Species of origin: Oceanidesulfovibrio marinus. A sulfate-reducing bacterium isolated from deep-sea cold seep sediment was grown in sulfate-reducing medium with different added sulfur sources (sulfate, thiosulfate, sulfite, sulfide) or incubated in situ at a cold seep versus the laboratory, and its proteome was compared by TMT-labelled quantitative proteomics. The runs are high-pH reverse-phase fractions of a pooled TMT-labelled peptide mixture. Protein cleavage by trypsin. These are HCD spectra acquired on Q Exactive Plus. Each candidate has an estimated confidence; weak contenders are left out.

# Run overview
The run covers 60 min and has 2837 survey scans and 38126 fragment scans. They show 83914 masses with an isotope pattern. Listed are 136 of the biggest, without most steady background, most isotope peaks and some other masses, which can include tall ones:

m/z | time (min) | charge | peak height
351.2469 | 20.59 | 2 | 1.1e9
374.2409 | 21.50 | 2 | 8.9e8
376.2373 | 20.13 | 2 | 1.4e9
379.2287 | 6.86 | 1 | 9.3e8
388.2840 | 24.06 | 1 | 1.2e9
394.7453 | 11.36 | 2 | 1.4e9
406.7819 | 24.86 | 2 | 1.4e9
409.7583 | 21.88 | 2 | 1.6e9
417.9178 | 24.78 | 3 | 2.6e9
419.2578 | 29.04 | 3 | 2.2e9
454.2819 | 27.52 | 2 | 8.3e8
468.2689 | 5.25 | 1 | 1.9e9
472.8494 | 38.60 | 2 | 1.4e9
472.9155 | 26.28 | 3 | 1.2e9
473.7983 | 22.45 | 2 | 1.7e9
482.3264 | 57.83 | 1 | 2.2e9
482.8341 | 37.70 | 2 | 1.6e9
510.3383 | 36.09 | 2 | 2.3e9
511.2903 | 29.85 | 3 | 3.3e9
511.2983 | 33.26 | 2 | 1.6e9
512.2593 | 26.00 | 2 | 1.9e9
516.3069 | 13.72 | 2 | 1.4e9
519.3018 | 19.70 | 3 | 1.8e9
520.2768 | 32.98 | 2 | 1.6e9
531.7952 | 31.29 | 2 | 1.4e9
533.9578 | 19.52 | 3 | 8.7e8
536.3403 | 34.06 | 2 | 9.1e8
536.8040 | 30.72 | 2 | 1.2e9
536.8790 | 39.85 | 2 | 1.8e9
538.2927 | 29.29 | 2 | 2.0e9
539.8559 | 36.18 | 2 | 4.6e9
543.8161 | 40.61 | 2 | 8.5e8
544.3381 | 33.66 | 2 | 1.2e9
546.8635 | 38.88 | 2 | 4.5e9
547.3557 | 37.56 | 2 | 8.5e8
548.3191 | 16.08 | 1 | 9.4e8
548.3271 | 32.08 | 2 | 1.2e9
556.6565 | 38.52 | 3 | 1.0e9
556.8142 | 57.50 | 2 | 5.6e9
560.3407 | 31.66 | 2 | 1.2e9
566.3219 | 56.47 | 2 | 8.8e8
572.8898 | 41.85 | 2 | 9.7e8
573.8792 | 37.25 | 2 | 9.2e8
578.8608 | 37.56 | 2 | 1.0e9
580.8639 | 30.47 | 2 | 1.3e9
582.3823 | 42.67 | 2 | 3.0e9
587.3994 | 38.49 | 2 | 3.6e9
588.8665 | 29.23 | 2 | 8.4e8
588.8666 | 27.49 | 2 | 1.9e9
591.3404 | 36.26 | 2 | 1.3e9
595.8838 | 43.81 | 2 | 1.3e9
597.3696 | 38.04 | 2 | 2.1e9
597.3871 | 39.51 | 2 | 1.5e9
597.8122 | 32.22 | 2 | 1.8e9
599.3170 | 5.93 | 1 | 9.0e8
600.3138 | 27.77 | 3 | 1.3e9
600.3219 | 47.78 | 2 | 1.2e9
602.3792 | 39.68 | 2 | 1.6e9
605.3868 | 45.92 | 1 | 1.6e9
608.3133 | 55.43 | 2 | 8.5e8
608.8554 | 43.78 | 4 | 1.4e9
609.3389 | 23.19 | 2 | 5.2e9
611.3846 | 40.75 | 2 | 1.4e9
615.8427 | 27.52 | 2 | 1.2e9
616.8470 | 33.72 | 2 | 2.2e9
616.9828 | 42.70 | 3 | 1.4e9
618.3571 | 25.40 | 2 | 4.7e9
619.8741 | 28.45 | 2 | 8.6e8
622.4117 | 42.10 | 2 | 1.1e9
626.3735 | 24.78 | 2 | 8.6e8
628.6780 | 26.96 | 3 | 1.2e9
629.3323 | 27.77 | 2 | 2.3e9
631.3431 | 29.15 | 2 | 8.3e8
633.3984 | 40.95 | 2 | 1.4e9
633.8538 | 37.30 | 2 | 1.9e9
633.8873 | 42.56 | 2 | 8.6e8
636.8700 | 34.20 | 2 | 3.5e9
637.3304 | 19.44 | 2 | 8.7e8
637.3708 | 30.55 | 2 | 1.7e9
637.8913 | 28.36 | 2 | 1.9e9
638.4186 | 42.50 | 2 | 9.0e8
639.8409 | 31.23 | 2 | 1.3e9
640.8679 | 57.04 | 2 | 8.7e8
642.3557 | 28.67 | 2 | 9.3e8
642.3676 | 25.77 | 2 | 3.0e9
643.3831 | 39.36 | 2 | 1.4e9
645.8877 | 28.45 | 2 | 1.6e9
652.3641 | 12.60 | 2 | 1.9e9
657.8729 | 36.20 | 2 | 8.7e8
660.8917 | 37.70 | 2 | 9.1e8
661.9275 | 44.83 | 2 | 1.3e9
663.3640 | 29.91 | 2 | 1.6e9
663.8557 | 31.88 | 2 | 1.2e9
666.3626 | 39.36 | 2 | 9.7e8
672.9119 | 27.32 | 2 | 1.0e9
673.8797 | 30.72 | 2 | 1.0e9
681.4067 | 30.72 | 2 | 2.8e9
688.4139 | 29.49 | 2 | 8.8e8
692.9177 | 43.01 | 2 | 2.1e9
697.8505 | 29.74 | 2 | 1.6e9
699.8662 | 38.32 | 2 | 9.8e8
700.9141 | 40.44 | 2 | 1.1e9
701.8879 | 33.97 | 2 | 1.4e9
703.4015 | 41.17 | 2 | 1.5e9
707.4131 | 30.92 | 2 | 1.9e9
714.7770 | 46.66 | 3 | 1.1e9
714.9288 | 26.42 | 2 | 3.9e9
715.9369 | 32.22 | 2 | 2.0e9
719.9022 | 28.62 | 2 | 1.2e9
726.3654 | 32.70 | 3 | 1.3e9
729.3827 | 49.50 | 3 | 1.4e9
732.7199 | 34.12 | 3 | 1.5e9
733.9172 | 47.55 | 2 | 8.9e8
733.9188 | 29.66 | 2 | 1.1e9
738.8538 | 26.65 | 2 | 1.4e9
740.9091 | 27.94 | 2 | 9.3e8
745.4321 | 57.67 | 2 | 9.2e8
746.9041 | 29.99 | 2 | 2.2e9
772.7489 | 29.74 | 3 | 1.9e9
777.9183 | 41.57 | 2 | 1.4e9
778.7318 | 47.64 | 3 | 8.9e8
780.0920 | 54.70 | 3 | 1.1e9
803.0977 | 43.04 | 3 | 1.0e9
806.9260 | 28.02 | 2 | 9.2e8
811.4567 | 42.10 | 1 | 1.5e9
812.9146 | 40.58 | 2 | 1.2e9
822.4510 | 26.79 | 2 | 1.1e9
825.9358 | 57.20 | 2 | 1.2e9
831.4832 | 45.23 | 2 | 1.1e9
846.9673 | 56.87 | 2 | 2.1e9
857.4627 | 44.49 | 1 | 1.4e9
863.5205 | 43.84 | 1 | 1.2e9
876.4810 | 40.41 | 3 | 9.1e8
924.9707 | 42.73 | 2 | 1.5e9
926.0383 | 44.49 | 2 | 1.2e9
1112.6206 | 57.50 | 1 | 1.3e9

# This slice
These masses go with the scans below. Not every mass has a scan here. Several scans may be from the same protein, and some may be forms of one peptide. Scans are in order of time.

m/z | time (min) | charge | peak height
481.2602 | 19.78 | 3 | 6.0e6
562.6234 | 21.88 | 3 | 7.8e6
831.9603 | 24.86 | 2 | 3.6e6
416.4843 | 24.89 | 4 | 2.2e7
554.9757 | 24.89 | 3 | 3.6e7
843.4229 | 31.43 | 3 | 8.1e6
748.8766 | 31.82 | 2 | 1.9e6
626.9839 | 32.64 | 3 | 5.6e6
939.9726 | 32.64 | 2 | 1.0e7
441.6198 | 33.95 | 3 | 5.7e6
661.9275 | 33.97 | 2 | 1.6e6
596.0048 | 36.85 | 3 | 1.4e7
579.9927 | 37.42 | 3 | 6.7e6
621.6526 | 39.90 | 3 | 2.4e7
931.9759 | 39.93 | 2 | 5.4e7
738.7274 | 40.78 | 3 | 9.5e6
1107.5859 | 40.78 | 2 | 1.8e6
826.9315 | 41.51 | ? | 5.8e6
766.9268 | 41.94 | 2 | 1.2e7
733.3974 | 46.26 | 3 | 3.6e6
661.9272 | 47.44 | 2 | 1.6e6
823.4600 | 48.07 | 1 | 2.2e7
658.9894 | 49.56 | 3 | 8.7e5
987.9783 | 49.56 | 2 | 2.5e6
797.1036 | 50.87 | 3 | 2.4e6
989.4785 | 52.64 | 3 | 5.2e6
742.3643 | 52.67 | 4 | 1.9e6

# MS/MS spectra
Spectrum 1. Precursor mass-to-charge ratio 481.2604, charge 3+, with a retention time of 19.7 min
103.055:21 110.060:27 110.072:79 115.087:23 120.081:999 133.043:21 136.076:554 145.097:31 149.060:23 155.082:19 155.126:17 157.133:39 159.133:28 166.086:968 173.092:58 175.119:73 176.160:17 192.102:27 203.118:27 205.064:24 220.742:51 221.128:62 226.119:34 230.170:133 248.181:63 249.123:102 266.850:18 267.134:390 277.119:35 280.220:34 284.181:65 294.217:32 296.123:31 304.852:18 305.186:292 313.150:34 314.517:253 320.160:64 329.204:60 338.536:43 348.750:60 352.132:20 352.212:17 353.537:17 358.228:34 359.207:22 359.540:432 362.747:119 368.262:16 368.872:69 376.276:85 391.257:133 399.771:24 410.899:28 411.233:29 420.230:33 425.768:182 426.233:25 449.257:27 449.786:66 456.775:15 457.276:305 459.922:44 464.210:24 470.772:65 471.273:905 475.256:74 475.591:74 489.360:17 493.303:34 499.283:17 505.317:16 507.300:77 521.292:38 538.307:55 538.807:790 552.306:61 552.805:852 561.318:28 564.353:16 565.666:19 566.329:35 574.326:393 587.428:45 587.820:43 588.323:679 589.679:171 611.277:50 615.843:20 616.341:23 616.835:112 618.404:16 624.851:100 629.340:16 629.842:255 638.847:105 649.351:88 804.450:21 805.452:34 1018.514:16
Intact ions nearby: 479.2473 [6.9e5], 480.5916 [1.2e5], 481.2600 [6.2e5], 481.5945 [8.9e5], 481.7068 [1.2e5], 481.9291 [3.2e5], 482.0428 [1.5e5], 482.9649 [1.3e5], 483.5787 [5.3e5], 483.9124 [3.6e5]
Fragment annotation: 110.072 (imm(H)) | 120.081 (imm(F)) | 133.043 (imm(C(cam))) | 136.076 (imm(Y)) | 145.097 (internal-AT-CO) | 155.082 (internal-AT-H2O) | 166.086 (y1) | 173.092 (internal-AT) | 230.170 (whole tag) | 249.123 (y2-H2O) | 267.134 (y2) | 294.217 (b1++) | 320.160 (y3-H2O) | 362.747 (b2++) | 391.257 (b3++) | 471.273 (b4++) | 475.256 (p-H2O+++) | 475.591 (p-H2O+++ M+1) | 552.805 (b5++) | 587.428 (b1) | 588.323 (b6++) | 629.842 (b7-H2O++) | 638.847 (b7++)
Call: [TMT6plex]-K[TMT6plex]HGC[Carbamidomethyl]YATF (firm)
Protein: Glutamine synthetase (DQK91_03950, A0A6P1ZJN8)

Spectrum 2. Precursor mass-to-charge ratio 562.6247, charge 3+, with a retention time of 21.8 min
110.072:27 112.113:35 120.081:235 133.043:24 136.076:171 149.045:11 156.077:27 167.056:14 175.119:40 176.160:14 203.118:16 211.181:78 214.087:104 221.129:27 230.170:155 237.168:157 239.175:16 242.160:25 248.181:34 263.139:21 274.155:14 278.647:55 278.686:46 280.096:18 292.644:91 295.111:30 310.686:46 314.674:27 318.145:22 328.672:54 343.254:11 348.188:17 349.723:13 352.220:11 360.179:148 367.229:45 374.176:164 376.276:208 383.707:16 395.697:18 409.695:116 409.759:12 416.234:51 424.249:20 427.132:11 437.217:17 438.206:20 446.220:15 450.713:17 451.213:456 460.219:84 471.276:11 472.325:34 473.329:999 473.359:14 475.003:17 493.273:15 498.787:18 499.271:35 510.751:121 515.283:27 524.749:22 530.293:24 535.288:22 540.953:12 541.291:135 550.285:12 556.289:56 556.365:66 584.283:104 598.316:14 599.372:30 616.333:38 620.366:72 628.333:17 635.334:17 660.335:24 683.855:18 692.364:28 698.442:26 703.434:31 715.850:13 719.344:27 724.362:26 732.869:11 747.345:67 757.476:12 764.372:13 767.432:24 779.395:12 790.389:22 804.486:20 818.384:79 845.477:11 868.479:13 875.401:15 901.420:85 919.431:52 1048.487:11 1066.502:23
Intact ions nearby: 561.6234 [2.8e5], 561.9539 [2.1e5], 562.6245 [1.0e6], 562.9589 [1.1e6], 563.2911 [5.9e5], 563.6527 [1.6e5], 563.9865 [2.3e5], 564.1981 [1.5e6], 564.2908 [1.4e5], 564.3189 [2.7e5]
Fragment annotation: 110.072 (imm(H)) | 120.081 (imm(F)) | 133.043 (imm(C(cam))) | 136.076 (imm(Y)) | 230.170 (whole tag) | 237.168 (y2++) | 278.686 (y3-CH4SO++) | 292.644 (b3++) | 295.111 (internal-FM[Oxidation]) | 310.686 (y3++) | 367.229 (b1) | 374.176 (b4++) | 376.276 (y1) | 409.695 (b5++) | 424.249 (b2) | 451.213 (b6-H2O++) | 460.219 (b6++) | 473.329 (y2) | 524.749 (b7-H2O++) | 541.291 (p-CH4SO+++) | 556.289 (a3) | 556.365 (y3-CH4SO) | 584.283 (b3) | 620.366 (y3) | 703.434 (y4-CH4SO) | 747.345 (b4) | 767.432 (y4) | 790.389 (a5) | 804.486 (y5-CH4SO) | 818.384 (b5) | 868.479 (y5) | 901.420 (b6-H2O) | 919.431 (b6) | 1048.487 (b7-H2O) | 1066.502 (b7)
Call: [TMT6plex]-HGC[Carbamidomethyl]YATFM[Oxidation]PK[TMT6plex] (firm)
Protein: Glutamine synthetase (DQK91_03950, A0A6P1ZJN8)

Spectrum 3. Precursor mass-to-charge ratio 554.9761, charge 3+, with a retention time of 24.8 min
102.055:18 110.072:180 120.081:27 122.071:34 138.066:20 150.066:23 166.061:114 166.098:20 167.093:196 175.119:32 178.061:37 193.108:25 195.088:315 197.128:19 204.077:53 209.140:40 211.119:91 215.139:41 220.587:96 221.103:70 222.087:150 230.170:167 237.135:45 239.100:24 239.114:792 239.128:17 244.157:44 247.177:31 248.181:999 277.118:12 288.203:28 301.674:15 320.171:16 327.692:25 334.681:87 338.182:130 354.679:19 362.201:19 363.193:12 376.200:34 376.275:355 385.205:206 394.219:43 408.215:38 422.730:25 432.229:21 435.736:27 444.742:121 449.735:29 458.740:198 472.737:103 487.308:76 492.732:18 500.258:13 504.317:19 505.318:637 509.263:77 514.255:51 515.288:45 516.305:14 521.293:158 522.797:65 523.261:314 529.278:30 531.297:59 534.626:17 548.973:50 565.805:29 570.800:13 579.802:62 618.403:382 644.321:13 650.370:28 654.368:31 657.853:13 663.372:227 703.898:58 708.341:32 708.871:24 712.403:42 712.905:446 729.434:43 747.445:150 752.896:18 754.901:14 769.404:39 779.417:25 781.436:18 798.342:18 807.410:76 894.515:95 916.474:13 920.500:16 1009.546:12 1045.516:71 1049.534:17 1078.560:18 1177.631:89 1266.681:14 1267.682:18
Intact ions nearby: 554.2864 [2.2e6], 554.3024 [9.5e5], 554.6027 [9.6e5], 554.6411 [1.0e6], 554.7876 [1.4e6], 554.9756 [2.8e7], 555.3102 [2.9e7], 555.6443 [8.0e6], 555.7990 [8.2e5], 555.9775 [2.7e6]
Fragment annotation: 102.055 (imm(E)) | 110.072 (imm(H)) | 120.081 (imm(F)) | 230.170 (whole tag) | 244.157 (y2-H2O++) | 327.692 (b4++) | 376.200 (b5-H2O++) | 376.275 (y1) | 385.205 (b5++) | 449.735 (b6-H2O++) | 458.740 (b6++) | 487.308 (y2-H2O) | 505.318 (y2) | 514.255 (b7-H2O++) | 523.261 (b7++) | 548.973 (p-H2O+++) | 570.800 (b8-H2O++) | 579.802 (b8++) | 618.403 (y3) | 644.321 (b9++) | 657.853 (y9-H2O++) | 729.434 (y4-H2O) | 747.445 (y4) | 769.404 (b5) | 894.515 (y5) | 916.474 (b6) | 1009.546 (y6) | 1045.516 (b7) | 1078.560 (y7-H2O) | 1177.631 (y8-H2O)
Call: [TMT6plex]-THVSDFEIEK[TMT6plex] (firm)
Protein: Glutamine synthetase (DQK91_03950, A0A6P1ZJN8)

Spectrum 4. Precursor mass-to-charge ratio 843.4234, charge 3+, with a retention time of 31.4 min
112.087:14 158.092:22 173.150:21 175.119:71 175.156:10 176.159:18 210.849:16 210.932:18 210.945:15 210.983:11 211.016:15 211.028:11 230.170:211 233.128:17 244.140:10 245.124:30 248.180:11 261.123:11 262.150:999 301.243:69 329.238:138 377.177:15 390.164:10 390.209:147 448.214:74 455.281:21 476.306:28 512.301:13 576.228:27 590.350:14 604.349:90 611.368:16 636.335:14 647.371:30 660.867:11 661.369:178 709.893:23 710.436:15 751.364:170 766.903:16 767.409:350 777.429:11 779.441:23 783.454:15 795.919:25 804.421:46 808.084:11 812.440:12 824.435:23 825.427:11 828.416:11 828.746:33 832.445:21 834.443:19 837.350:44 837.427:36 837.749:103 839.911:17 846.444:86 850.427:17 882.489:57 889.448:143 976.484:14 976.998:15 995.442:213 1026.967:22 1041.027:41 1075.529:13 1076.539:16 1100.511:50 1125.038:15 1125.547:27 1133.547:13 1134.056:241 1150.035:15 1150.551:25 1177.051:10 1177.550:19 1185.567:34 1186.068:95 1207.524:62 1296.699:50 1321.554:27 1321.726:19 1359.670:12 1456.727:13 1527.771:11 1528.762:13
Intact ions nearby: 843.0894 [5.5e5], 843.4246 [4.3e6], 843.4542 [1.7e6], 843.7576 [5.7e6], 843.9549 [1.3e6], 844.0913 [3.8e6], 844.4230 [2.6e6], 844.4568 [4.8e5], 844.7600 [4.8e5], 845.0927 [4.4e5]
Fragment annotation: 112.087 (imm(R-NH3)) | 158.092 (y1-NH3) | 175.119 (y1) | 230.170 (whole tag) | 233.128 (internal-PY-CO) | 244.140 (y2-H2O) | 245.124 (y2-NH3) | 261.123 (internal-PY) | 262.150 (y2) | 301.243 (a1) | 329.238 (b1) | 377.177 (y3) | 390.164 (internal-PYE) | 448.214 (y4) | 476.306 (b2) | 576.228 (internal-PYEAD) | 604.349 (b6++) | 636.335 (b3) | 661.369 (b7++) | 709.893 (b8++) | 751.364 (b4) | 767.409 (b9++) | 795.919 (b10++) | 837.749 (p-NH3+++) | 839.911 (y13++) | 846.444 (b11++) | 850.427 (b5) | 889.448 (y14++) | 995.442 (y9) | 1026.967 (y16++) | 1041.027 (b14++) | 1076.539 (b15++) | 1100.511 (y17++) | 1125.038 (b16-H2O++) | 1125.547 (b16-NH3++) | 1134.056 (b16++) | 1207.524 (y11) | 1321.554 (y12) | 1321.726 (b7)
Call: [TMT6plex]-VFC[Carbamidomethyl]DVK[TMT6plex]NPDGTPYEADSR (firm)
Protein: Glutamine synthetase (DQK91_03950, A0A6P1ZJN8)

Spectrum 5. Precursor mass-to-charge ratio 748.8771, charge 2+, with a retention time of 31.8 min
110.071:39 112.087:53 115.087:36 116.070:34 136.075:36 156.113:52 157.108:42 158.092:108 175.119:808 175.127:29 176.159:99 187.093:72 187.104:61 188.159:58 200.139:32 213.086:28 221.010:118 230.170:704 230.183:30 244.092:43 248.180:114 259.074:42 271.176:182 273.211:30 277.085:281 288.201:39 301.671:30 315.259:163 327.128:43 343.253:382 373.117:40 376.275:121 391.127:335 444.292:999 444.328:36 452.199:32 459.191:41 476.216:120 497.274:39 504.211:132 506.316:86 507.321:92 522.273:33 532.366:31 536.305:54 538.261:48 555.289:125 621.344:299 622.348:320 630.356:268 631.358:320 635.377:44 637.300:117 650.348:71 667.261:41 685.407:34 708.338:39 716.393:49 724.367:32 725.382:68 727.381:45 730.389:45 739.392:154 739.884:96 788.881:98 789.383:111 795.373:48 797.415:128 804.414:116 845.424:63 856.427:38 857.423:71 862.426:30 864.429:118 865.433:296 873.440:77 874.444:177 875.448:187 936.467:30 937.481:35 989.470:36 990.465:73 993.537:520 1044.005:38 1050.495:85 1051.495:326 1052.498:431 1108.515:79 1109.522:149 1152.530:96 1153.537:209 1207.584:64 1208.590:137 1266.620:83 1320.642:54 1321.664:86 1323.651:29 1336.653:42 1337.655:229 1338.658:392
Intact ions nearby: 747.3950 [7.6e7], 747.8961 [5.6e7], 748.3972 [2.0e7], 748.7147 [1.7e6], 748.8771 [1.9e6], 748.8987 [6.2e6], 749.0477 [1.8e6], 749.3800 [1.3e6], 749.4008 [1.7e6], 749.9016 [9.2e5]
Fragment annotation: 213.086 (b2-CH4SO) | 230.170 (whole tag) | 259.074 (b2-H2O) | 277.085 (b2) | 327.128 (b3-CH4SO) | 373.117 (b3-H2O) | 376.275 (y1) | 391.127 (b3) | 476.216 (a4) | 497.274 (y6++) | 504.211 (b4) | 536.305 (y2) | 650.348 (y3) | 797.415 (y4) | 993.537 (y6)
Call: M[Oxidation]ENIPVFNC[Carbamidomethyl]K[TMT6plex] (good)
Protein: Glutamine synthetase (DQK91_03950, A0A6P1ZJN8)

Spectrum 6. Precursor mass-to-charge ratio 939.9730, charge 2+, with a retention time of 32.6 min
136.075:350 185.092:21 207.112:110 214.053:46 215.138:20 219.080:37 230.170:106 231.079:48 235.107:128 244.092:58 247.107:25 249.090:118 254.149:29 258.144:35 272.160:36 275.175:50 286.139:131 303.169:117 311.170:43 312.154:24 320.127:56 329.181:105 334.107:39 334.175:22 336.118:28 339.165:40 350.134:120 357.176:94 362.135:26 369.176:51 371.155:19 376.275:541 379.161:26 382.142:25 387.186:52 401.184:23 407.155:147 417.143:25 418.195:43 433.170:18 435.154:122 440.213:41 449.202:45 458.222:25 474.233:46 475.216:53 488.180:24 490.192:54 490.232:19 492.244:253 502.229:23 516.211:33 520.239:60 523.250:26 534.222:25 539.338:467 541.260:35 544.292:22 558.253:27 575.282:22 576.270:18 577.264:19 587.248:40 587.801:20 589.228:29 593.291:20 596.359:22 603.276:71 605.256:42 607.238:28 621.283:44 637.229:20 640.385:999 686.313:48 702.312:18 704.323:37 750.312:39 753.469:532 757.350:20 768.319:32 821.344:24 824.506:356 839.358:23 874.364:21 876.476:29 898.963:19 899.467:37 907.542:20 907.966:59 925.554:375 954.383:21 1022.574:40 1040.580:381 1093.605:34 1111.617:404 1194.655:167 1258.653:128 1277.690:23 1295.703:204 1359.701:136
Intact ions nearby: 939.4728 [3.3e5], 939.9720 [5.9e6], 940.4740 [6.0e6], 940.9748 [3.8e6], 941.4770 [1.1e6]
Fragment annotation: 136.075 (imm(Y)) | 207.112 (a2) | 215.138 (internal-LT) | 219.080 (internal-M[Oxidation]A) | 230.170 (whole tag) | 231.079 (internal-TM[Oxidation]-H2O) | 235.107 (b2) | 244.092 (internal-ADG) | 249.090 (internal-TM[Oxidation]) | 254.149 (internal-GLT-H2O) | 272.160 (internal-GLT) | 286.139 (internal-DGL) | 320.127 (internal-TM[Oxidation]A) | 334.107 (internal-M[Oxidation]AD) | 350.134 (b3) | 357.176 (internal-ADGL) | 376.275 (y1) | 379.161 (a4) | 387.186 (internal-DGLT) | 407.155 (b4) | 435.154 (internal-TM[Oxidation]AD) | 492.244 (a5) | 502.229 (b5-H2O) | 520.239 (b5) | 539.338 (y2) | 593.291 (a6) | 603.276 (b6-H2O) | 621.283 (b6) | 640.385 (y3) | 704.323 (b7-CH4SO) | 750.312 (b7-H2O) | 753.469 (y4) | 768.319 (b7) | 821.344 (b8-H2O) | 824.506 (y5) | 839.358 (b8) | 907.542 (y6-H2O) | 907.966 (p-CH4SO++) | 925.554 (y6) | 954.383 (b9) | 1022.574 (y7-H2O) | 1040.580 (y7) | 1093.605 (y8-H2O) | 1111.617 (y8) | 1194.655 (y9-CH4SO) | 1258.653 (y9) | 1295.703 (y10-CH4SO) | 1359.701 (y10)
Call: YADGLTM[Oxidation]ADTAITYK[TMT6plex] (firm)
Protein: Glutamine synthetase (DQK91_03950, A0A6P1ZJN8)

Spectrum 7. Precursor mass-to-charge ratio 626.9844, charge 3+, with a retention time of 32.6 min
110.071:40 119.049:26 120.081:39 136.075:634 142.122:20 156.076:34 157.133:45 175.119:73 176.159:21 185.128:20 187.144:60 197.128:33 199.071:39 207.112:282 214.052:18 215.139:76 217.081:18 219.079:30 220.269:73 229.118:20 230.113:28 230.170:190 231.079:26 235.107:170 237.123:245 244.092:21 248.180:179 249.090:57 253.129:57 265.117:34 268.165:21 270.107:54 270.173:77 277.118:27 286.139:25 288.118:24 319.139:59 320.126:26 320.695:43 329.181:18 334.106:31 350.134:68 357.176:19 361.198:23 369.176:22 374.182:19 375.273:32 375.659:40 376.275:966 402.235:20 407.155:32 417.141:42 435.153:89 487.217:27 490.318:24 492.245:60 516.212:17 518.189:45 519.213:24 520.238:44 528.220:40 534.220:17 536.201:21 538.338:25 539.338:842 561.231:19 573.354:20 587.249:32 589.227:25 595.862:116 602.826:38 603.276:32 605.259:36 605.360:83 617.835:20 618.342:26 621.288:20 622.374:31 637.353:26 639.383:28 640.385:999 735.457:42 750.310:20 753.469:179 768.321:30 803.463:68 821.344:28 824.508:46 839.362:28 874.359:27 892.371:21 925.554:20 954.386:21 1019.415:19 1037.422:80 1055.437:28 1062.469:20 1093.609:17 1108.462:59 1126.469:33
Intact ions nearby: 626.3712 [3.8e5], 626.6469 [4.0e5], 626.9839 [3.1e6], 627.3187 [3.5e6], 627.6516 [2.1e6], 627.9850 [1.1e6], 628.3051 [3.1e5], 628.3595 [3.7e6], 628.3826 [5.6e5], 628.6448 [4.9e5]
The same neutral mass as scan 6, in a different charge state and at about the same time. The peaks in common include that scan's b8, b9, y1, y2, y3, y4, y5 and y6.
Fragment annotation: 136.075 (imm(Y)) | 157.133 (internal-AI-CO) | 185.128 (internal-AI) | 187.144 (internal-LT-CO) | 197.128 (internal-LT-H2O) | 199.071 (internal-DT-H2O) | 207.112 (a2) | 215.139 (internal-LT) | 217.081 (internal-DT) | 219.079 (internal-M[Oxidation]A) | 230.170 (whole tag) | 231.079 (internal-TM[Oxidation]-H2O) | 235.107 (b2) | 237.123 (internal-TY-CO) | 244.092 (internal-ADG) | 249.090 (internal-TM[Oxidation]) | 265.117 (internal-TY) | 270.107 (internal-ADT-H2O) | 270.173 (y2++) | 286.139 (internal-DGL) | 288.118 (internal-ADT) | 320.126 (internal-TM[Oxidation]A) | 320.695 (y3++) | 334.106 (internal-M[Oxidation]AD) | 350.134 (b3) | 357.176 (internal-ADGL) | 376.275 (y1) | 407.155 (b4) | 435.153 (internal-TM[Oxidation]AD) | 492.245 (a5) | 520.238 (b5) | 539.338 (y2) | 603.276 (b6-H2O) | 621.288 (b6) | 622.374 (y3-H2O) | 640.385 (y3) | 735.457 (y4-H2O) | 750.310 (b7-H2O) | 753.469 (y4) | 768.321 (b7) | 821.344 (b8-H2O) | 824.508 (y5) | 839.362 (b8) | 925.554 (y6) | 954.386 (b9) | 1037.422 (b10-H2O) | 1055.437 (b10) | 1062.469 (b11-CH4SO) | 1093.609 (y8-H2O) | 1108.462 (b11-H2O) | 1126.469 (b11)
Call: YADGLTM[Oxidation]ADTAITYK[TMT6plex] (firm)
Protein: Glutamine synthetase (DQK91_03950, A0A6P1ZJN8)

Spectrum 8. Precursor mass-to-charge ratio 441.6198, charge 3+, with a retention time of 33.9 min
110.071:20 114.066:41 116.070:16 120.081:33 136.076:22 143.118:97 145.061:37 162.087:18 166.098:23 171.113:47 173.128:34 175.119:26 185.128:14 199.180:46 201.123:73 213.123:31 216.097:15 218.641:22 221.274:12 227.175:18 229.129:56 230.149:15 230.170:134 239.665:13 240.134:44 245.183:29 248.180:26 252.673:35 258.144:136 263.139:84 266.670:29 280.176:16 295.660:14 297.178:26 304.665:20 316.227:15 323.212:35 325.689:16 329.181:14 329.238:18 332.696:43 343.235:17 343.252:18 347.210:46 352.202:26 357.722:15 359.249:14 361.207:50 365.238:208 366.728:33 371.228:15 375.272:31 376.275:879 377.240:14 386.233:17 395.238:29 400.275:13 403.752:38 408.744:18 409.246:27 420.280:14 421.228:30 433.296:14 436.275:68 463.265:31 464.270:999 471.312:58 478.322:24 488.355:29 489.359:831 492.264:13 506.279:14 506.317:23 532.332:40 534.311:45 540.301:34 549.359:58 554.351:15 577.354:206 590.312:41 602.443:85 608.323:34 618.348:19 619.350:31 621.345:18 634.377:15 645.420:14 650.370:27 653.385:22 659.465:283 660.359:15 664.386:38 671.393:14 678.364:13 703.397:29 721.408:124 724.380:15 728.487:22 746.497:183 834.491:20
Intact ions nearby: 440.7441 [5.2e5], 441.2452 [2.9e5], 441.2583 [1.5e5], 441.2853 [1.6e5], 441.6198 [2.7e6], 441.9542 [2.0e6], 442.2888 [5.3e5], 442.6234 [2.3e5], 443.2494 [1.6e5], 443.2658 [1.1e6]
Fragment annotation: 136.076 (imm(Y)) | 143.118 (internal-GL-CO) | 145.061 (internal-SG) | 171.113 (internal-GL) | 173.128 (internal-IS-CO) | 199.180 (internal-LL-CO) | 201.123 (internal-IS) | 227.175 (internal-LL) | 230.170 (whole tag) | 240.134 (internal-ISG-H2O) | 245.183 (y2++) | 258.144 (internal-ISG) | 359.249 (y1-NH3) | 365.238 (y5-NH3++) | 371.228 (internal-ISGL) | 376.275 (y1) | 436.275 (a2) | 464.270 (b2) | 489.359 (y2) | 549.359 (a3) | 577.354 (b3) | 602.443 (y3) | 659.465 (y4) | 664.386 (b4) | 703.397 (b5-H2O) | 721.408 (b5) | 728.487 (y5-H2O) | 746.497 (y5) | 834.491 (b6)
Call: [TMT6plex]-AYISGLLK[TMT6plex] (firm)
Protein: Glutamine synthetase (DQK91_03950, A0A6P1ZJN8)

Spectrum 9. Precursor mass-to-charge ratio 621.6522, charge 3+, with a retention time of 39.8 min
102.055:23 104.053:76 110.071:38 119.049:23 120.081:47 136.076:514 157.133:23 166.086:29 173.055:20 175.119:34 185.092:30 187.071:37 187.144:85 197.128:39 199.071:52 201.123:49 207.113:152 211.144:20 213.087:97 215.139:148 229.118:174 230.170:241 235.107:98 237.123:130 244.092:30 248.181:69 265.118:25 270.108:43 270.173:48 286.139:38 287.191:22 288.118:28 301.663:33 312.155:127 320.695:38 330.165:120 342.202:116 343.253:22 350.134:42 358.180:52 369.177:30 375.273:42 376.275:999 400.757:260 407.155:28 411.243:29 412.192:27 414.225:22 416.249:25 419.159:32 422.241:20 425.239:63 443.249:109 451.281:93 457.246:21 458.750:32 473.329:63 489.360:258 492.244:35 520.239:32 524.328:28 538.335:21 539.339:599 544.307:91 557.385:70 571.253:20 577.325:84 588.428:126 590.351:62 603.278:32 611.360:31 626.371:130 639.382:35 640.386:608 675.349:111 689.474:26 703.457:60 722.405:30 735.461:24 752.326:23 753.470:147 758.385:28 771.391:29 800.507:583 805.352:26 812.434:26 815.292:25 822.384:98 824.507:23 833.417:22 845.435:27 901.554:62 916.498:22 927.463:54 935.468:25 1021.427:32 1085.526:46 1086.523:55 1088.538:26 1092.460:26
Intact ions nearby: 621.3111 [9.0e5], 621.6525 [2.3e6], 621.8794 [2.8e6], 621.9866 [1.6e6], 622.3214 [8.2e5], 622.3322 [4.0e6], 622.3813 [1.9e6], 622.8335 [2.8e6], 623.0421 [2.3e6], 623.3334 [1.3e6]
Compared with scan 7, the neutral mass is about 16.00 Da lighter. Shared peaks include scan 7's b5, y1, y2, y2++, y3, y3++, y4 and y5. Moved by the same mass: scan 7's b7 to 752.326.
Fragment annotation: 104.053 (imm(M)) | 136.076 (imm(Y)) | 173.055 (internal-DG) | 187.071 (internal-AD) | 187.144 (internal-LT-CO) | 197.128 (internal-LT-H2O) | 207.113 (a2) | 215.139 (internal-LT) | 230.170 (whole tag) | 235.107 (b2) | 237.123 (internal-TY-CO) | 244.092 (internal-ADG) | 265.118 (internal-TY) | 270.108 (internal-ADT-H2O) | 270.173 (y2++) | 286.139 (internal-DGL) | 288.118 (internal-ADT) | 320.695 (y3++) | 350.134 (b3) | 376.275 (y1) | 407.155 (b4) | 419.159 (internal-TMAD) | 492.244 (a5) | 520.239 (b5) | 539.339 (y2) | 603.278 (b6-H2O) | 640.386 (y3) | 735.461 (y4-H2O) | 752.326 (b7) | 753.470 (y4) | 805.352 (b8-H2O) | 824.507 (y5) | 1021.427 (b10-H2O) | 1092.460 (b11-H2O)
Call: YADGLTMADTAITYK[TMT6plex] (firm)
Protein: Glutamine synthetase (DQK91_03950, A0A6P1ZJN8)

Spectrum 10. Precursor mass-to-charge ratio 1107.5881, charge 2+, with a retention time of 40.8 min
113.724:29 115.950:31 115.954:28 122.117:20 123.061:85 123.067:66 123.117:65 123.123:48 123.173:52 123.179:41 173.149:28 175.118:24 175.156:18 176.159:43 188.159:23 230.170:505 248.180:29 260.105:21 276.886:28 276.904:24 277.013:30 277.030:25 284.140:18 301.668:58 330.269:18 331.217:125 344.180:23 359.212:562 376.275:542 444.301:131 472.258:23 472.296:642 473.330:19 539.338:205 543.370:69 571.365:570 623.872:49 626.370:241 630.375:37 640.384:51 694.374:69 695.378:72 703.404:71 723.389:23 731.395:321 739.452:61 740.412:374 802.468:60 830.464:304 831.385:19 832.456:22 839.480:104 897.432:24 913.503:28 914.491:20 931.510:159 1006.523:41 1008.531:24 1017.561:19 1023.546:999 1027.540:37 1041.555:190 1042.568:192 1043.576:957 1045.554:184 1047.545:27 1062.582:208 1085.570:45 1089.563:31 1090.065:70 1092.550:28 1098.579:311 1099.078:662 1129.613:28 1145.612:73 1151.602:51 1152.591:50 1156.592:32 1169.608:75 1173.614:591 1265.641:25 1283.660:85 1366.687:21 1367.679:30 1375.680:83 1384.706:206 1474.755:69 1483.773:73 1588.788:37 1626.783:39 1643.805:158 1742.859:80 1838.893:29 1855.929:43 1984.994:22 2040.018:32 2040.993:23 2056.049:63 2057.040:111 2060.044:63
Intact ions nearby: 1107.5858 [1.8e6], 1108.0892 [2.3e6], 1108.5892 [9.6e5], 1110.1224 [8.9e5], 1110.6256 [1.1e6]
Fragment annotation: 230.170 (whole tag) | 260.105 (internal-VC[Carbamidomethyl]) | 331.217 (a1) | 359.212 (b1) | 376.275 (y1) | 444.301 (a2) | 472.258 (internal-IVC[Carbamidomethyl]V) | 472.296 (b2) | 539.338 (y2) | 543.370 (a3) | 571.365 (b3) | 626.370 (y3) | 703.404 (a4) | 723.389 (y4-NH3) | 731.395 (b4) | 740.412 (y4) | 802.468 (a5) | 830.464 (b5) | 839.480 (y5) | 913.503 (b6-H2O) | 931.510 (b6) | 1017.561 (a7) | 1023.546 (y6-H2O) | 1027.540 (b7-H2O) | 1041.555 (y6) | 1045.554 (b7) | 1098.579 (p-H2O++) | 1099.078 (p-NH3++) | 1145.612 (a8) | 1151.602 (y7-H2O) | 1152.591 (y7-NH3) | 1156.592 (b8-NH3) | 1169.608 (y7) | 1173.614 (b8) | 1265.641 (y8-H2O) | 1283.660 (y8) | 1366.687 (y9-H2O) | 1367.679 (y9-NH3) | 1375.680 (b9) | 1384.706 (y9) | 1474.755 (b10) | 1483.773 (y10) | 1588.788 (b11) | 1626.783 (y11-NH3) | 1643.805 (y11) | 1742.859 (y12) | 1838.893 (b13)
Call: [TMT6plex]-EIVC[Carbamidomethyl]VTNQW[Oxidation]VNSYK[TMT6plex] (good)
Protein: Glutamine synthetase (DQK91_03950, A0A6P1ZJN8)

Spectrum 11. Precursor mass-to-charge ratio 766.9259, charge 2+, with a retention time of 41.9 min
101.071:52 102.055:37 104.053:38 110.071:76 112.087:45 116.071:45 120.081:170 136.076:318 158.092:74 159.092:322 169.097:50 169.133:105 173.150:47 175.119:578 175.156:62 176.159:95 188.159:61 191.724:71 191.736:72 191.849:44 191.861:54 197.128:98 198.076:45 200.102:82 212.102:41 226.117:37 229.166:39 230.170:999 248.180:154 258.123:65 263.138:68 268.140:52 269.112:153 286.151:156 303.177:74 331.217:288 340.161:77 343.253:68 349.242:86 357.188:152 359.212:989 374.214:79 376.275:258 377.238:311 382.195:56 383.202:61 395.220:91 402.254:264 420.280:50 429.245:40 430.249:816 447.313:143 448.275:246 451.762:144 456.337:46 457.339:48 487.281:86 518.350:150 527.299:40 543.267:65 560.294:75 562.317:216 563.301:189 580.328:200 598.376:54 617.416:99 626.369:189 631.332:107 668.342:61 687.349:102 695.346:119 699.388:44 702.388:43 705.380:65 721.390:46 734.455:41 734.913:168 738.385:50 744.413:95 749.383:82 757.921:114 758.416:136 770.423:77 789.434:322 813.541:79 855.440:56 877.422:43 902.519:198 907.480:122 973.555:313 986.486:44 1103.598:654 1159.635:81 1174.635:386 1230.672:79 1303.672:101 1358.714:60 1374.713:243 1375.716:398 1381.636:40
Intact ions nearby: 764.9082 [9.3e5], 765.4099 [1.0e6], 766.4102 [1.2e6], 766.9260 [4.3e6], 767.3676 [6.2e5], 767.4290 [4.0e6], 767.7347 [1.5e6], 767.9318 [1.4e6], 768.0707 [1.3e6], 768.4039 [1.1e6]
Fragment annotation: 101.071 (imm(Q)) | 102.055 (imm(E)) | 112.087 (imm(R-NH3)) | 136.076 (imm(Y)) | 158.092 (y1-NH3) | 159.092 (imm(W)) | 169.097 (internal-AP) | 169.133 (internal-PV-CO) | 175.119 (y1) | 197.128 (internal-PV) | 200.102 (internal-AQ) | 230.170 (whole tag) | 258.123 (internal-AW) | 263.138 (internal-VY) | 286.151 (y2-NH3) | 303.177 (y2) | 331.217 (a1) | 357.188 (y3-NH3) | 359.212 (b1) | 374.214 (y3) | 402.254 (a2) | 430.249 (b2) | 527.299 (b3) | 543.267 (y4-NH3) | 560.294 (y4) | 598.376 (a4) | 626.369 (b4) | 631.332 (y5) | 744.413 (y6) | 757.921 (p-H2O++) | 758.416 (p-NH3++) | 789.434 (b5) | 902.519 (b6) | 907.480 (y7) | 973.555 (b7) | 1103.598 (y9) | 1159.635 (b8) | 1174.635 (y10) | 1230.672 (b9)
Call: [TMT6plex]-EAPVYIAWAQR (firm)
Protein: Glutamine synthetase (DQK91_03950, A0A6P1ZJN8)

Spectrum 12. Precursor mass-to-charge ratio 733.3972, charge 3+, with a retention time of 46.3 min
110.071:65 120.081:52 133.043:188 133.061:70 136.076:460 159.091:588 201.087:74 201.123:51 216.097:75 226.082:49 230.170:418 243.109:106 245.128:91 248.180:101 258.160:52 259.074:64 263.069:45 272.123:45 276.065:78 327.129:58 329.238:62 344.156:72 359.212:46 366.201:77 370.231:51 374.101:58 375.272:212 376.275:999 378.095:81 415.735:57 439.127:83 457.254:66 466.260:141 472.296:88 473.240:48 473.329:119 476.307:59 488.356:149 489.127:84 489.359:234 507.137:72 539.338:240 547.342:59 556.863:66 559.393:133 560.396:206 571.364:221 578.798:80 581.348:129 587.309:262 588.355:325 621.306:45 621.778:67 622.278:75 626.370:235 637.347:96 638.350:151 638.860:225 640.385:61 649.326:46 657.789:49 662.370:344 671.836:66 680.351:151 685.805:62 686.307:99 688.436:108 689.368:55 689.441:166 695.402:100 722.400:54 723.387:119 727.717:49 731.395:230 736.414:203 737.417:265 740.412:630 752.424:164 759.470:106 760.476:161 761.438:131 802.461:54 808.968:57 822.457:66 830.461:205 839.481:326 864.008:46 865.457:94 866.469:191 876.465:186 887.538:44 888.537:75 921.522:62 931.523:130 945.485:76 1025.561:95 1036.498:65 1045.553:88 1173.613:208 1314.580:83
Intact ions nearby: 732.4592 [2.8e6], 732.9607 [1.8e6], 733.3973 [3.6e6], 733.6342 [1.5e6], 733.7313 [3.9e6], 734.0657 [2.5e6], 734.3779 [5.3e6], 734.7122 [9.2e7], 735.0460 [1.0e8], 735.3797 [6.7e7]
Relative to scan 10, this peptide measures about 15.99 Da lighter. Shared peaks include scan 10's b5, b7, b8, y1, y2, y3, y4 and y5. Shifted by that mass: that scan's y6 to 1025.561.
Fragment annotation: 133.043 (imm(C(cam))) | 136.076 (imm(Y)) | 159.091 (imm(W)) | 230.170 (whole tag) | 344.156 (internal-TNQ) | 359.212 (b1) | 376.275 (y1) | 472.296 (b2) | 539.338 (y2) | 571.364 (b3) | 626.370 (y3) | 722.400 (y4-H2O) | 723.387 (y4-NH3) | 727.717 (p-NH3+++) | 731.395 (b4) | 740.412 (y4) | 822.457 (y5-NH3) | 830.461 (b5) | 839.481 (y5) | 1025.561 (y6) | 1045.553 (b7) | 1173.613 (b8)
Call: [TMT6plex]-EIVC[Carbamidomethyl]VTNQWVNSYK[TMT6plex] (firm)
Protein: Glutamine synthetase (DQK91_03950, A0A6P1ZJN8)
Looks chimeric with: [TMT6plex]-VFADVDC[Carbamidomethyl]YDLNIDTK[TMT6plex]DPDK[TMT6plex] (4+, m/z 733.38): 476.307 (b2) | 547.342 (b3) | 588.355 (y3) | 662.370 (b4) | 761.438 (b5) | 876.465 (b6) | 1036.498 (b7) | 1314.580 (b9)

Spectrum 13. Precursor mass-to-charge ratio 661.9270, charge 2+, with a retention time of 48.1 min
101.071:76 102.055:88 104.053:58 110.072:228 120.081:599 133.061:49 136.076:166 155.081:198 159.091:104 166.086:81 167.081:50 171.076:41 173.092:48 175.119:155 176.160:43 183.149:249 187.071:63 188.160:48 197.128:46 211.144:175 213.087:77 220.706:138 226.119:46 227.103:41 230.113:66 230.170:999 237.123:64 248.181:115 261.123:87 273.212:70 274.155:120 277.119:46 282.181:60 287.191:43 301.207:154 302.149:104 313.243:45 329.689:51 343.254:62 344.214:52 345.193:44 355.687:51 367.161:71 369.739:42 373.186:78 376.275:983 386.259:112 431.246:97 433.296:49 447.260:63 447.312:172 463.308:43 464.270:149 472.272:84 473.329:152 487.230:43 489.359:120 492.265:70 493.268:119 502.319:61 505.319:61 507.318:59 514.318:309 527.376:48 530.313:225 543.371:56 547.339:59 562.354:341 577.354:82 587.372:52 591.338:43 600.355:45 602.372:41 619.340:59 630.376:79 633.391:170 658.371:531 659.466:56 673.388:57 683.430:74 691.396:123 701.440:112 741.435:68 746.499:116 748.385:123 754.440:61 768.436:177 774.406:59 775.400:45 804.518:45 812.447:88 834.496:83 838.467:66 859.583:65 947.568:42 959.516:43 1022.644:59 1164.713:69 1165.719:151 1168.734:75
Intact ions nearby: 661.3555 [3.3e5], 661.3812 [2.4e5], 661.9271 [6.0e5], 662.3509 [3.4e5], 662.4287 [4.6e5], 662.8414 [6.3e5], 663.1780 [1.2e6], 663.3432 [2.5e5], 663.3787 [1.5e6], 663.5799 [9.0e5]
The same neutral mass as scan 8, in a different charge state, but 14 min later. The peaks in common include that scan's b2, b3, b6, y1, y2, y4 and y5.
Fragment annotation: 136.076 (imm(Y)) | 230.170 (whole tag) | 273.212 (a1) | 301.207 (b1) | 376.275 (y1) | 464.270 (b2) | 489.359 (y2) | 577.354 (b3) | 659.466 (y4) | 746.499 (y5) | 834.496 (b6) | 859.583 (y6) | 947.568 (b7) | 1022.644 (y7)
Call: [TMT6plex]-AYISGLLK[TMT6plex] (firm)
Protein: Glutamine synthetase (DQK91_03950, A0A6P1ZJN8)

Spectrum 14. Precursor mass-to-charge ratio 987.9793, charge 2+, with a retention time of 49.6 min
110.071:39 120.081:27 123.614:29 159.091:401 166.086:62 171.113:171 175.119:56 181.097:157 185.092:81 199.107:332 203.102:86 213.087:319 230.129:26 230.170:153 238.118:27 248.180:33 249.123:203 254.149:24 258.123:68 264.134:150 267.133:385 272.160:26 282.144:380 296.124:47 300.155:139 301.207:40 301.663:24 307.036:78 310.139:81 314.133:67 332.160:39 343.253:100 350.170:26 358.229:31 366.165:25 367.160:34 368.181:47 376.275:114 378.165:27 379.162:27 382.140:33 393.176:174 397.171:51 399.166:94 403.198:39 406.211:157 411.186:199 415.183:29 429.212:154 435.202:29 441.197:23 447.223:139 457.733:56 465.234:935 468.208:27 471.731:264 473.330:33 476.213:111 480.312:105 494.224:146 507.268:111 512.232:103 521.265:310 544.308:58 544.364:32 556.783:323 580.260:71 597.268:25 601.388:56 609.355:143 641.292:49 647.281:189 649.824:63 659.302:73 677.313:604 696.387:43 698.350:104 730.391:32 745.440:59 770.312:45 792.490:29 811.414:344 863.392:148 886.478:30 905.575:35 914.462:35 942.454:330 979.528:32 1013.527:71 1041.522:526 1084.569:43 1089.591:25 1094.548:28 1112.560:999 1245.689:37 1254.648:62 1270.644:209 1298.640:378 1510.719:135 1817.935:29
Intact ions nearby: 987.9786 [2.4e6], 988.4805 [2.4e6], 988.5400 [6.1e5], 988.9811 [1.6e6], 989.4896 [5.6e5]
Fragment annotation: 110.071 (imm(H)) | 120.081 (imm(F)) | 159.091 (imm(W)) | 166.086 (y1) | 171.113 (internal-VA) | 181.097 (internal-PT-H2O) | 185.092 (internal-PD-CO) | 199.107 (internal-PT) | 203.102 (internal-TT) | 213.087 (internal-PD) | 230.129 (internal-AW-CO) | 230.170 (whole tag) | 249.123 (y2-H2O) | 258.123 (internal-AW) | 267.133 (y2) | 282.144 (internal-PTT-H2O) | 296.124 (internal-DPT-H2O) | 300.155 (internal-PTT) | 310.139 (internal-PDP) | 314.133 (internal-DPT) | 343.253 (b1) | 350.170 (y3-H2O) | 368.181 (y3) | 399.166 (internal-WPD) | 411.186 (internal-PDPT) | 415.183 (internal-DPTT) | 447.223 (y4-H2O) | 465.234 (y4) | 480.312 (b2) | 512.232 (internal-PDPTT) | 521.265 (b7++) | 556.783 (b8++) | 580.260 (y5) | 609.355 (b3) | 649.824 (b9++) | 659.302 (y6-H2O) | 677.313 (y6) | 696.387 (b4) | 698.350 (b10++) | 811.414 (b5) | 863.392 (y7) | 914.462 (a6) | 942.454 (b6) | 1013.527 (a7) | 1041.522 (b7) | 1084.569 (a8) | 1094.548 (b8-H2O) | 1112.560 (b8) | 1270.644 (a9) | 1298.640 (b9) | 1510.719 (b11)
Call: [TMT6plex]-IHESDMVAWPDPTTF (firm)
Protein: Glutamine synthetase (DQK91_03950, A0A6P1ZJN8)

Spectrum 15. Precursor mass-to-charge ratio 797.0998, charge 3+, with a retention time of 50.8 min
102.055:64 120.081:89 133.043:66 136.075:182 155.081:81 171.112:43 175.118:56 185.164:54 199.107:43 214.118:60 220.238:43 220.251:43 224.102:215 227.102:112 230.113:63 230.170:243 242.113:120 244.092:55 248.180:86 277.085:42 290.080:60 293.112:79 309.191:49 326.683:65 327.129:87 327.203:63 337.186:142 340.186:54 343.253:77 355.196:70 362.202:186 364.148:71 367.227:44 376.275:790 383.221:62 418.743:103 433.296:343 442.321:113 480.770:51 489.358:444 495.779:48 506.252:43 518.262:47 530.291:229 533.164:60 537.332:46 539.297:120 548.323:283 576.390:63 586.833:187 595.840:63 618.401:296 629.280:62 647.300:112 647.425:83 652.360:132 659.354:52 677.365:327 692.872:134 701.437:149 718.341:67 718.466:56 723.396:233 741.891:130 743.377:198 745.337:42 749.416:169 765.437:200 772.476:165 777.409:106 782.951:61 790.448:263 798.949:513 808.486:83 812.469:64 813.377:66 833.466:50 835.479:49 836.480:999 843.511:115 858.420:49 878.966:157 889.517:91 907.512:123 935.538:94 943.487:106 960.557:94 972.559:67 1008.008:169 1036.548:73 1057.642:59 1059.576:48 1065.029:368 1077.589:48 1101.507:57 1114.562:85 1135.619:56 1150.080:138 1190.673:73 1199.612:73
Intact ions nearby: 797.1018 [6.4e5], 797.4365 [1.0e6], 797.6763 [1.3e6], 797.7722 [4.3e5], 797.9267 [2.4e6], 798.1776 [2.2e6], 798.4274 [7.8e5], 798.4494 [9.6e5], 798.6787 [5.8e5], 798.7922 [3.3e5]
Fragment annotation: 102.055 (imm(E)) | 136.075 (imm(Y)) | 155.081 (internal-PG) | 171.112 (internal-GI) | 224.102 (internal-PGS-H2O) | 230.170 (whole tag) | 242.113 (internal-PGS) | 277.085 (internal-M[Oxidation]E) | 293.112 (internal-YE) | 326.683 (b4++) | 355.196 (internal-LPGS) | 362.202 (b5++) | 364.148 (internal-YEA) | 367.227 (b1) | 376.275 (y1) | 383.221 (y4++) | 418.743 (b6++) | 489.358 (y2) | 495.779 (b8++) | 518.262 (internal-PGSLY) | 530.291 (b9-H2O++) | 537.332 (b3) | 539.297 (b9++) | 586.833 (b10-H2O++) | 595.840 (b10++) | 618.401 (y3) | 647.300 (internal-PGSLYE) | 652.360 (b4) | 677.365 (b11++) | 701.437 (y4-CH4SO) | 723.396 (b5) | 741.891 (b12++) | 765.437 (y4) | 772.476 (y5-CH4SO) | 777.409 (b13++) | 808.486 (a6) | 836.480 (b6) | 843.511 (y6-CH4SO) | 907.512 (y6) | 972.559 (y7-CH4SO) | 1036.548 (y7) | 1059.576 (b9-H2O) | 1077.589 (b9) | 1135.619 (y8-CH4SO) | 1190.673 (b10) | 1199.612 (y8)
Call: [TMT6plex]-HGIDALPGSLYEAAM[Oxidation]ELK[TMT6plex] (firm)
Protein: Glutamine synthetase (DQK91_03950, A0A6P1ZJN8)
Looks chimeric with: [TMT6plex]-IVPASDGRPFDLVC[Carbamidomethyl]EENVAVLEDGK[TMT6plex] (4+, m/z 797.68): 433.296 (y2) | 442.321 (b2) | 548.323 (y3) | 790.448 (y5) | 812.469 (b6) | 889.517 (y6) | 960.557 (y7)

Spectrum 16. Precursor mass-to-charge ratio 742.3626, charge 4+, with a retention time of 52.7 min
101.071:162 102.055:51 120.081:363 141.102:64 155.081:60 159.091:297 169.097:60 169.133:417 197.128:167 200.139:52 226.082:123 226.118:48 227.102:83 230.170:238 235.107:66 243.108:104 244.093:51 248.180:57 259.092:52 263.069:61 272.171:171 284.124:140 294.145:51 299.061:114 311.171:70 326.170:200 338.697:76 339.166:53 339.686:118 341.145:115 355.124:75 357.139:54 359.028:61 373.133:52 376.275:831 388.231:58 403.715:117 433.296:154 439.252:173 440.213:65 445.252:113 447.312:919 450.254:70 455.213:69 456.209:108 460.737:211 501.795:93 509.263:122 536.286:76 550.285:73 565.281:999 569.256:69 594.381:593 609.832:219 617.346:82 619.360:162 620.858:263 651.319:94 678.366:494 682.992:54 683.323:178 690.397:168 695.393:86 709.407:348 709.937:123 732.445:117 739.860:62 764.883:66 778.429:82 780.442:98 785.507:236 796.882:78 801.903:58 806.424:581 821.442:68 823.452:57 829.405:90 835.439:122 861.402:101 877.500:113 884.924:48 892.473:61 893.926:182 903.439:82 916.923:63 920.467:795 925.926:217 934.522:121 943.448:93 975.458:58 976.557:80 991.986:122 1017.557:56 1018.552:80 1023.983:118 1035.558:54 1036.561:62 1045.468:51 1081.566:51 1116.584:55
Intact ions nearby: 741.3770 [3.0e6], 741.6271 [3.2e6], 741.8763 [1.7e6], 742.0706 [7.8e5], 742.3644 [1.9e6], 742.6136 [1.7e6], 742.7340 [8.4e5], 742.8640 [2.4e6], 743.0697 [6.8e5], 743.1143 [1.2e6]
Fragment annotation: 101.071 (imm(Q)) | 102.055 (imm(E)) | 120.081 (imm(F)) | 141.102 (internal-PA-CO) | 155.081 (internal-GP) | 169.097 (internal-PA) | 169.133 (internal-PV-CO) | 197.128 (internal-PV) | 226.082 (internal-EN-H2O) | 226.118 (internal-GPA) | 230.170 (whole tag) | 243.108 (internal-QN) | 244.093 (internal-EN) | 259.092 (internal-EE) | 284.124 (internal-PAD) | 311.171 (internal-NPV) | 326.170 (internal-PVE) | 341.145 (internal-GPAD) | 355.124 (internal-EEN-H2O) | 373.133 (internal-EEN) | 376.275 (y1) | 439.252 (y6++) | 440.213 (internal-NPVE) | 447.312 (y2) | 450.254 (b2) | 455.213 (internal-PVEE) | 565.281 (b3) | 569.256 (internal-PVEEN) | 594.381 (y3) | 651.319 (y10-CH4SO++) | 678.366 (b4) | 683.323 (y10++) | 709.407 (y4) | 739.860 (y11++) | 764.883 (y12-CH4SO++) | 778.429 (a5) | 780.442 (y5) | 796.882 (y12++) | 806.424 (b5) | 829.405 (y13-CH4SO++) | 861.402 (y13++) | 877.500 (y6) | 892.473 (a6) | 893.926 (y14-CH4SO++) | 903.439 (b6-NH3) | 916.923 (y14-H2O++) | 920.467 (b6) | 925.926 (y14++) | 934.522 (y7) | 975.458 (y15++) | 991.986 (y16-CH4SO++) | 1017.557 (y8-CH4SO) | 1023.983 (y16++) | 1116.584 (b8)
Call: [TMT6plex]-GYDLQNPVEENIFDM[Oxidation]GPADFAK[TMT6plex] and a sodium ion in place of a proton (+21.982 Da), position not fixed by the fragments (good)
Protein: Glutamine synthetase (DQK91_03950, A0A6P1ZJN8)

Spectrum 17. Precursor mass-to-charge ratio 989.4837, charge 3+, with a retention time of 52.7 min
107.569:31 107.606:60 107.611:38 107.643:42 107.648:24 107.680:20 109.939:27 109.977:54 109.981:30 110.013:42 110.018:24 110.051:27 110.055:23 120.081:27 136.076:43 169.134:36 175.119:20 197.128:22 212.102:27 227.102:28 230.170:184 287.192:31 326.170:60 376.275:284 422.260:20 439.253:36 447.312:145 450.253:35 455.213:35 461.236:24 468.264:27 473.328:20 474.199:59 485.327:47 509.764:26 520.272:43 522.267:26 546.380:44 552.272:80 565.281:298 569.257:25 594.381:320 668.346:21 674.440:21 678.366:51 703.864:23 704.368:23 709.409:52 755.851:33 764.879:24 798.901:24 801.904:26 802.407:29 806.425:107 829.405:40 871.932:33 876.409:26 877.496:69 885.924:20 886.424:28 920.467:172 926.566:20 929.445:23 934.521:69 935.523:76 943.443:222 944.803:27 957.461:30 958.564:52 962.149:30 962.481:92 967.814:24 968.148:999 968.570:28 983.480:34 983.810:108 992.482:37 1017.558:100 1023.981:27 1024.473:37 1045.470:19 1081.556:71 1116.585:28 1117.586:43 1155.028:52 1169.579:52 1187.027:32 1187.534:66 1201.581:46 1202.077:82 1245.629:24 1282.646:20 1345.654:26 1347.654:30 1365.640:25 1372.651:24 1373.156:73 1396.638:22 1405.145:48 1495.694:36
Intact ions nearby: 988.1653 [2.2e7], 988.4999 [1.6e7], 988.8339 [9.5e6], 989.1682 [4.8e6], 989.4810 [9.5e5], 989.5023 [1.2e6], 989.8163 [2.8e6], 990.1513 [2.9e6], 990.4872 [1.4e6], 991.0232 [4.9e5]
The same neutral mass as scan 16, at another charge and at about the same time. A modification may sit on another residue here, which would move the fragments between the two sites. The peaks in common include that scan's y1, y2, y3, y4, y6, y6++, y7 and y16++.
Fragment annotation: 120.081 (imm(F)) | 136.076 (imm(Y)) | 230.170 (whole tag) | 287.192 (b1) | 326.170 (internal-PVE) | 376.275 (y1) | 422.260 (a2) | 439.253 (y6++) | 447.312 (y2) | 450.253 (b2) | 565.281 (b3) | 594.381 (y3) | 678.366 (b4) | 709.409 (y4) | 806.425 (b5) | 877.496 (y6) | 920.467 (b6) | 934.521 (y7) | 935.523 (y7 M+1) | 968.148 (p-CH4SO+++) | 983.480 (p-H2O+++) | 983.810 (p-NH3+++) | 1017.558 (y8-CH4SO) | 1023.981 (y16++) | 1081.556 (y8) | 1116.585 (b8) | 1169.579 (y19-CH4SO++) | 1201.581 (y19++) | 1202.077 (y19++ M+1) | 1245.629 (b9)
Call: [TMT6plex]-GYDLQNPVEENIFDM[Oxidation]GPADFAK[TMT6plex] plus a sodium ion in place of a proton (+21.982 Da), site not determined (good)
Protein: Glutamine synthetase (DQK91_03950, A0A6P1ZJN8)

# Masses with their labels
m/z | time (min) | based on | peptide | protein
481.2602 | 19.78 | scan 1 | [TMT6plex]-K[TMT6plex]HGC[Carbamidomethyl]YATF | Glutamine synthetase (A0A6P1ZJN8)
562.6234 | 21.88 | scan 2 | [TMT6plex]-HGC[Carbamidomethyl]YATFM[Oxidation]PK[TMT6plex] | Glutamine synthetase (A0A6P1ZJN8)
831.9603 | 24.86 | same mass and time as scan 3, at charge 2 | [TMT6plex]-THVSDFEIEK[TMT6plex] | Glutamine synthetase (A0A6P1ZJN8)
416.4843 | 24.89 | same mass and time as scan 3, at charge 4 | [TMT6plex]-THVSDFEIEK[TMT6plex] | Glutamine synthetase (A0A6P1ZJN8)
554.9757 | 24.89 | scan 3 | [TMT6plex]-THVSDFEIEK[TMT6plex] | Glutamine synthetase (A0A6P1ZJN8)
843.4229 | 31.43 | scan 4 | [TMT6plex]-VFC[Carbamidomethyl]DVK[TMT6plex]NPDGTPYEADSR | Glutamine synthetase (A0A6P1ZJN8)
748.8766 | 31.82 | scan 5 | M[Oxidation]ENIPVFNC[Carbamidomethyl]K[TMT6plex] | Glutamine synthetase (A0A6P1ZJN8)
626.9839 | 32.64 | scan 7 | YADGLTM[Oxidation]ADTAITYK[TMT6plex] | Glutamine synthetase (A0A6P1ZJN8)
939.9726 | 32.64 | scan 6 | YADGLTM[Oxidation]ADTAITYK[TMT6plex] | Glutamine synthetase (A0A6P1ZJN8)
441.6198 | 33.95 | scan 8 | [TMT6plex]-AYISGLLK[TMT6plex] | Glutamine synthetase (A0A6P1ZJN8)
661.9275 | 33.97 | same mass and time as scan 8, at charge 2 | [TMT6plex]-AYISGLLK[TMT6plex] | Glutamine synthetase (A0A6P1ZJN8)
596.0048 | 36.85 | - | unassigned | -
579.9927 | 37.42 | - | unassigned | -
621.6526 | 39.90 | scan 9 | YADGLTMADTAITYK[TMT6plex] | Glutamine synthetase (A0A6P1ZJN8)
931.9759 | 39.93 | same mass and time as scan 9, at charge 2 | YADGLTMADTAITYK[TMT6plex] | Glutamine synthetase (A0A6P1ZJN8)
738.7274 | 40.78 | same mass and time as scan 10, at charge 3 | [TMT6plex]-EIVC[Carbamidomethyl]VTNQW[Oxidation]VNSYK[TMT6plex] | Glutamine synthetase (A0A6P1ZJN8)
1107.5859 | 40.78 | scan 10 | [TMT6plex]-EIVC[Carbamidomethyl]VTNQW[Oxidation]VNSYK[TMT6plex] | Glutamine synthetase (A0A6P1ZJN8)
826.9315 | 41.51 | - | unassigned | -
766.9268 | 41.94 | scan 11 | [TMT6plex]-EAPVYIAWAQR | Glutamine synthetase (A0A6P1ZJN8)
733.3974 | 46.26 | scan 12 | [TMT6plex]-EIVC[Carbamidomethyl]VTNQWVNSYK[TMT6plex] | Glutamine synthetase (A0A6P1ZJN8)
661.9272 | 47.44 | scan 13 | [TMT6plex]-AYISGLLK[TMT6plex] | Glutamine synthetase (A0A6P1ZJN8)
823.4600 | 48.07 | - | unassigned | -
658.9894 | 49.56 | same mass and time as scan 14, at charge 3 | [TMT6plex]-IHESDMVAWPDPTTF | Glutamine synthetase (A0A6P1ZJN8)
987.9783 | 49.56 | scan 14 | [TMT6plex]-IHESDMVAWPDPTTF | Glutamine synthetase (A0A6P1ZJN8)
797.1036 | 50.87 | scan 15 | [TMT6plex]-HGIDALPGSLYEAAM[Oxidation]ELK[TMT6plex] | Glutamine synthetase (A0A6P1ZJN8)
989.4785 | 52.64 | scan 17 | [TMT6plex]-GYDLQNPVEENIFDM[Oxidation]GPADFAK[TMT6plex] with a sodium ion in place of a proton (+21.982 Da); the site is not settled | Glutamine synthetase (A0A6P1ZJN8)
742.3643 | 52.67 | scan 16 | [TMT6plex]-GYDLQNPVEENIFDM[Oxidation]GPADFAK[TMT6plex] + a sodium ion in place of a proton (+21.982 Da) (site open) | Glutamine synthetase (A0A6P1ZJN8)

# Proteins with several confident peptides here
- Scans 1, 2, 3, 4, 5, 6, 7, 8, 9, 10, 11, 12, 13, 14, 15, 16 and 17: 12 peptides of Glutamine synthetase (DQK91_03950, A0A6P1ZJN8). These scans cover residues 1-10, 69-83, 98-115, 202-216, 225-235, 274-281, 285-298, 305-315, 365-404 and 434-443 of its 448 residues.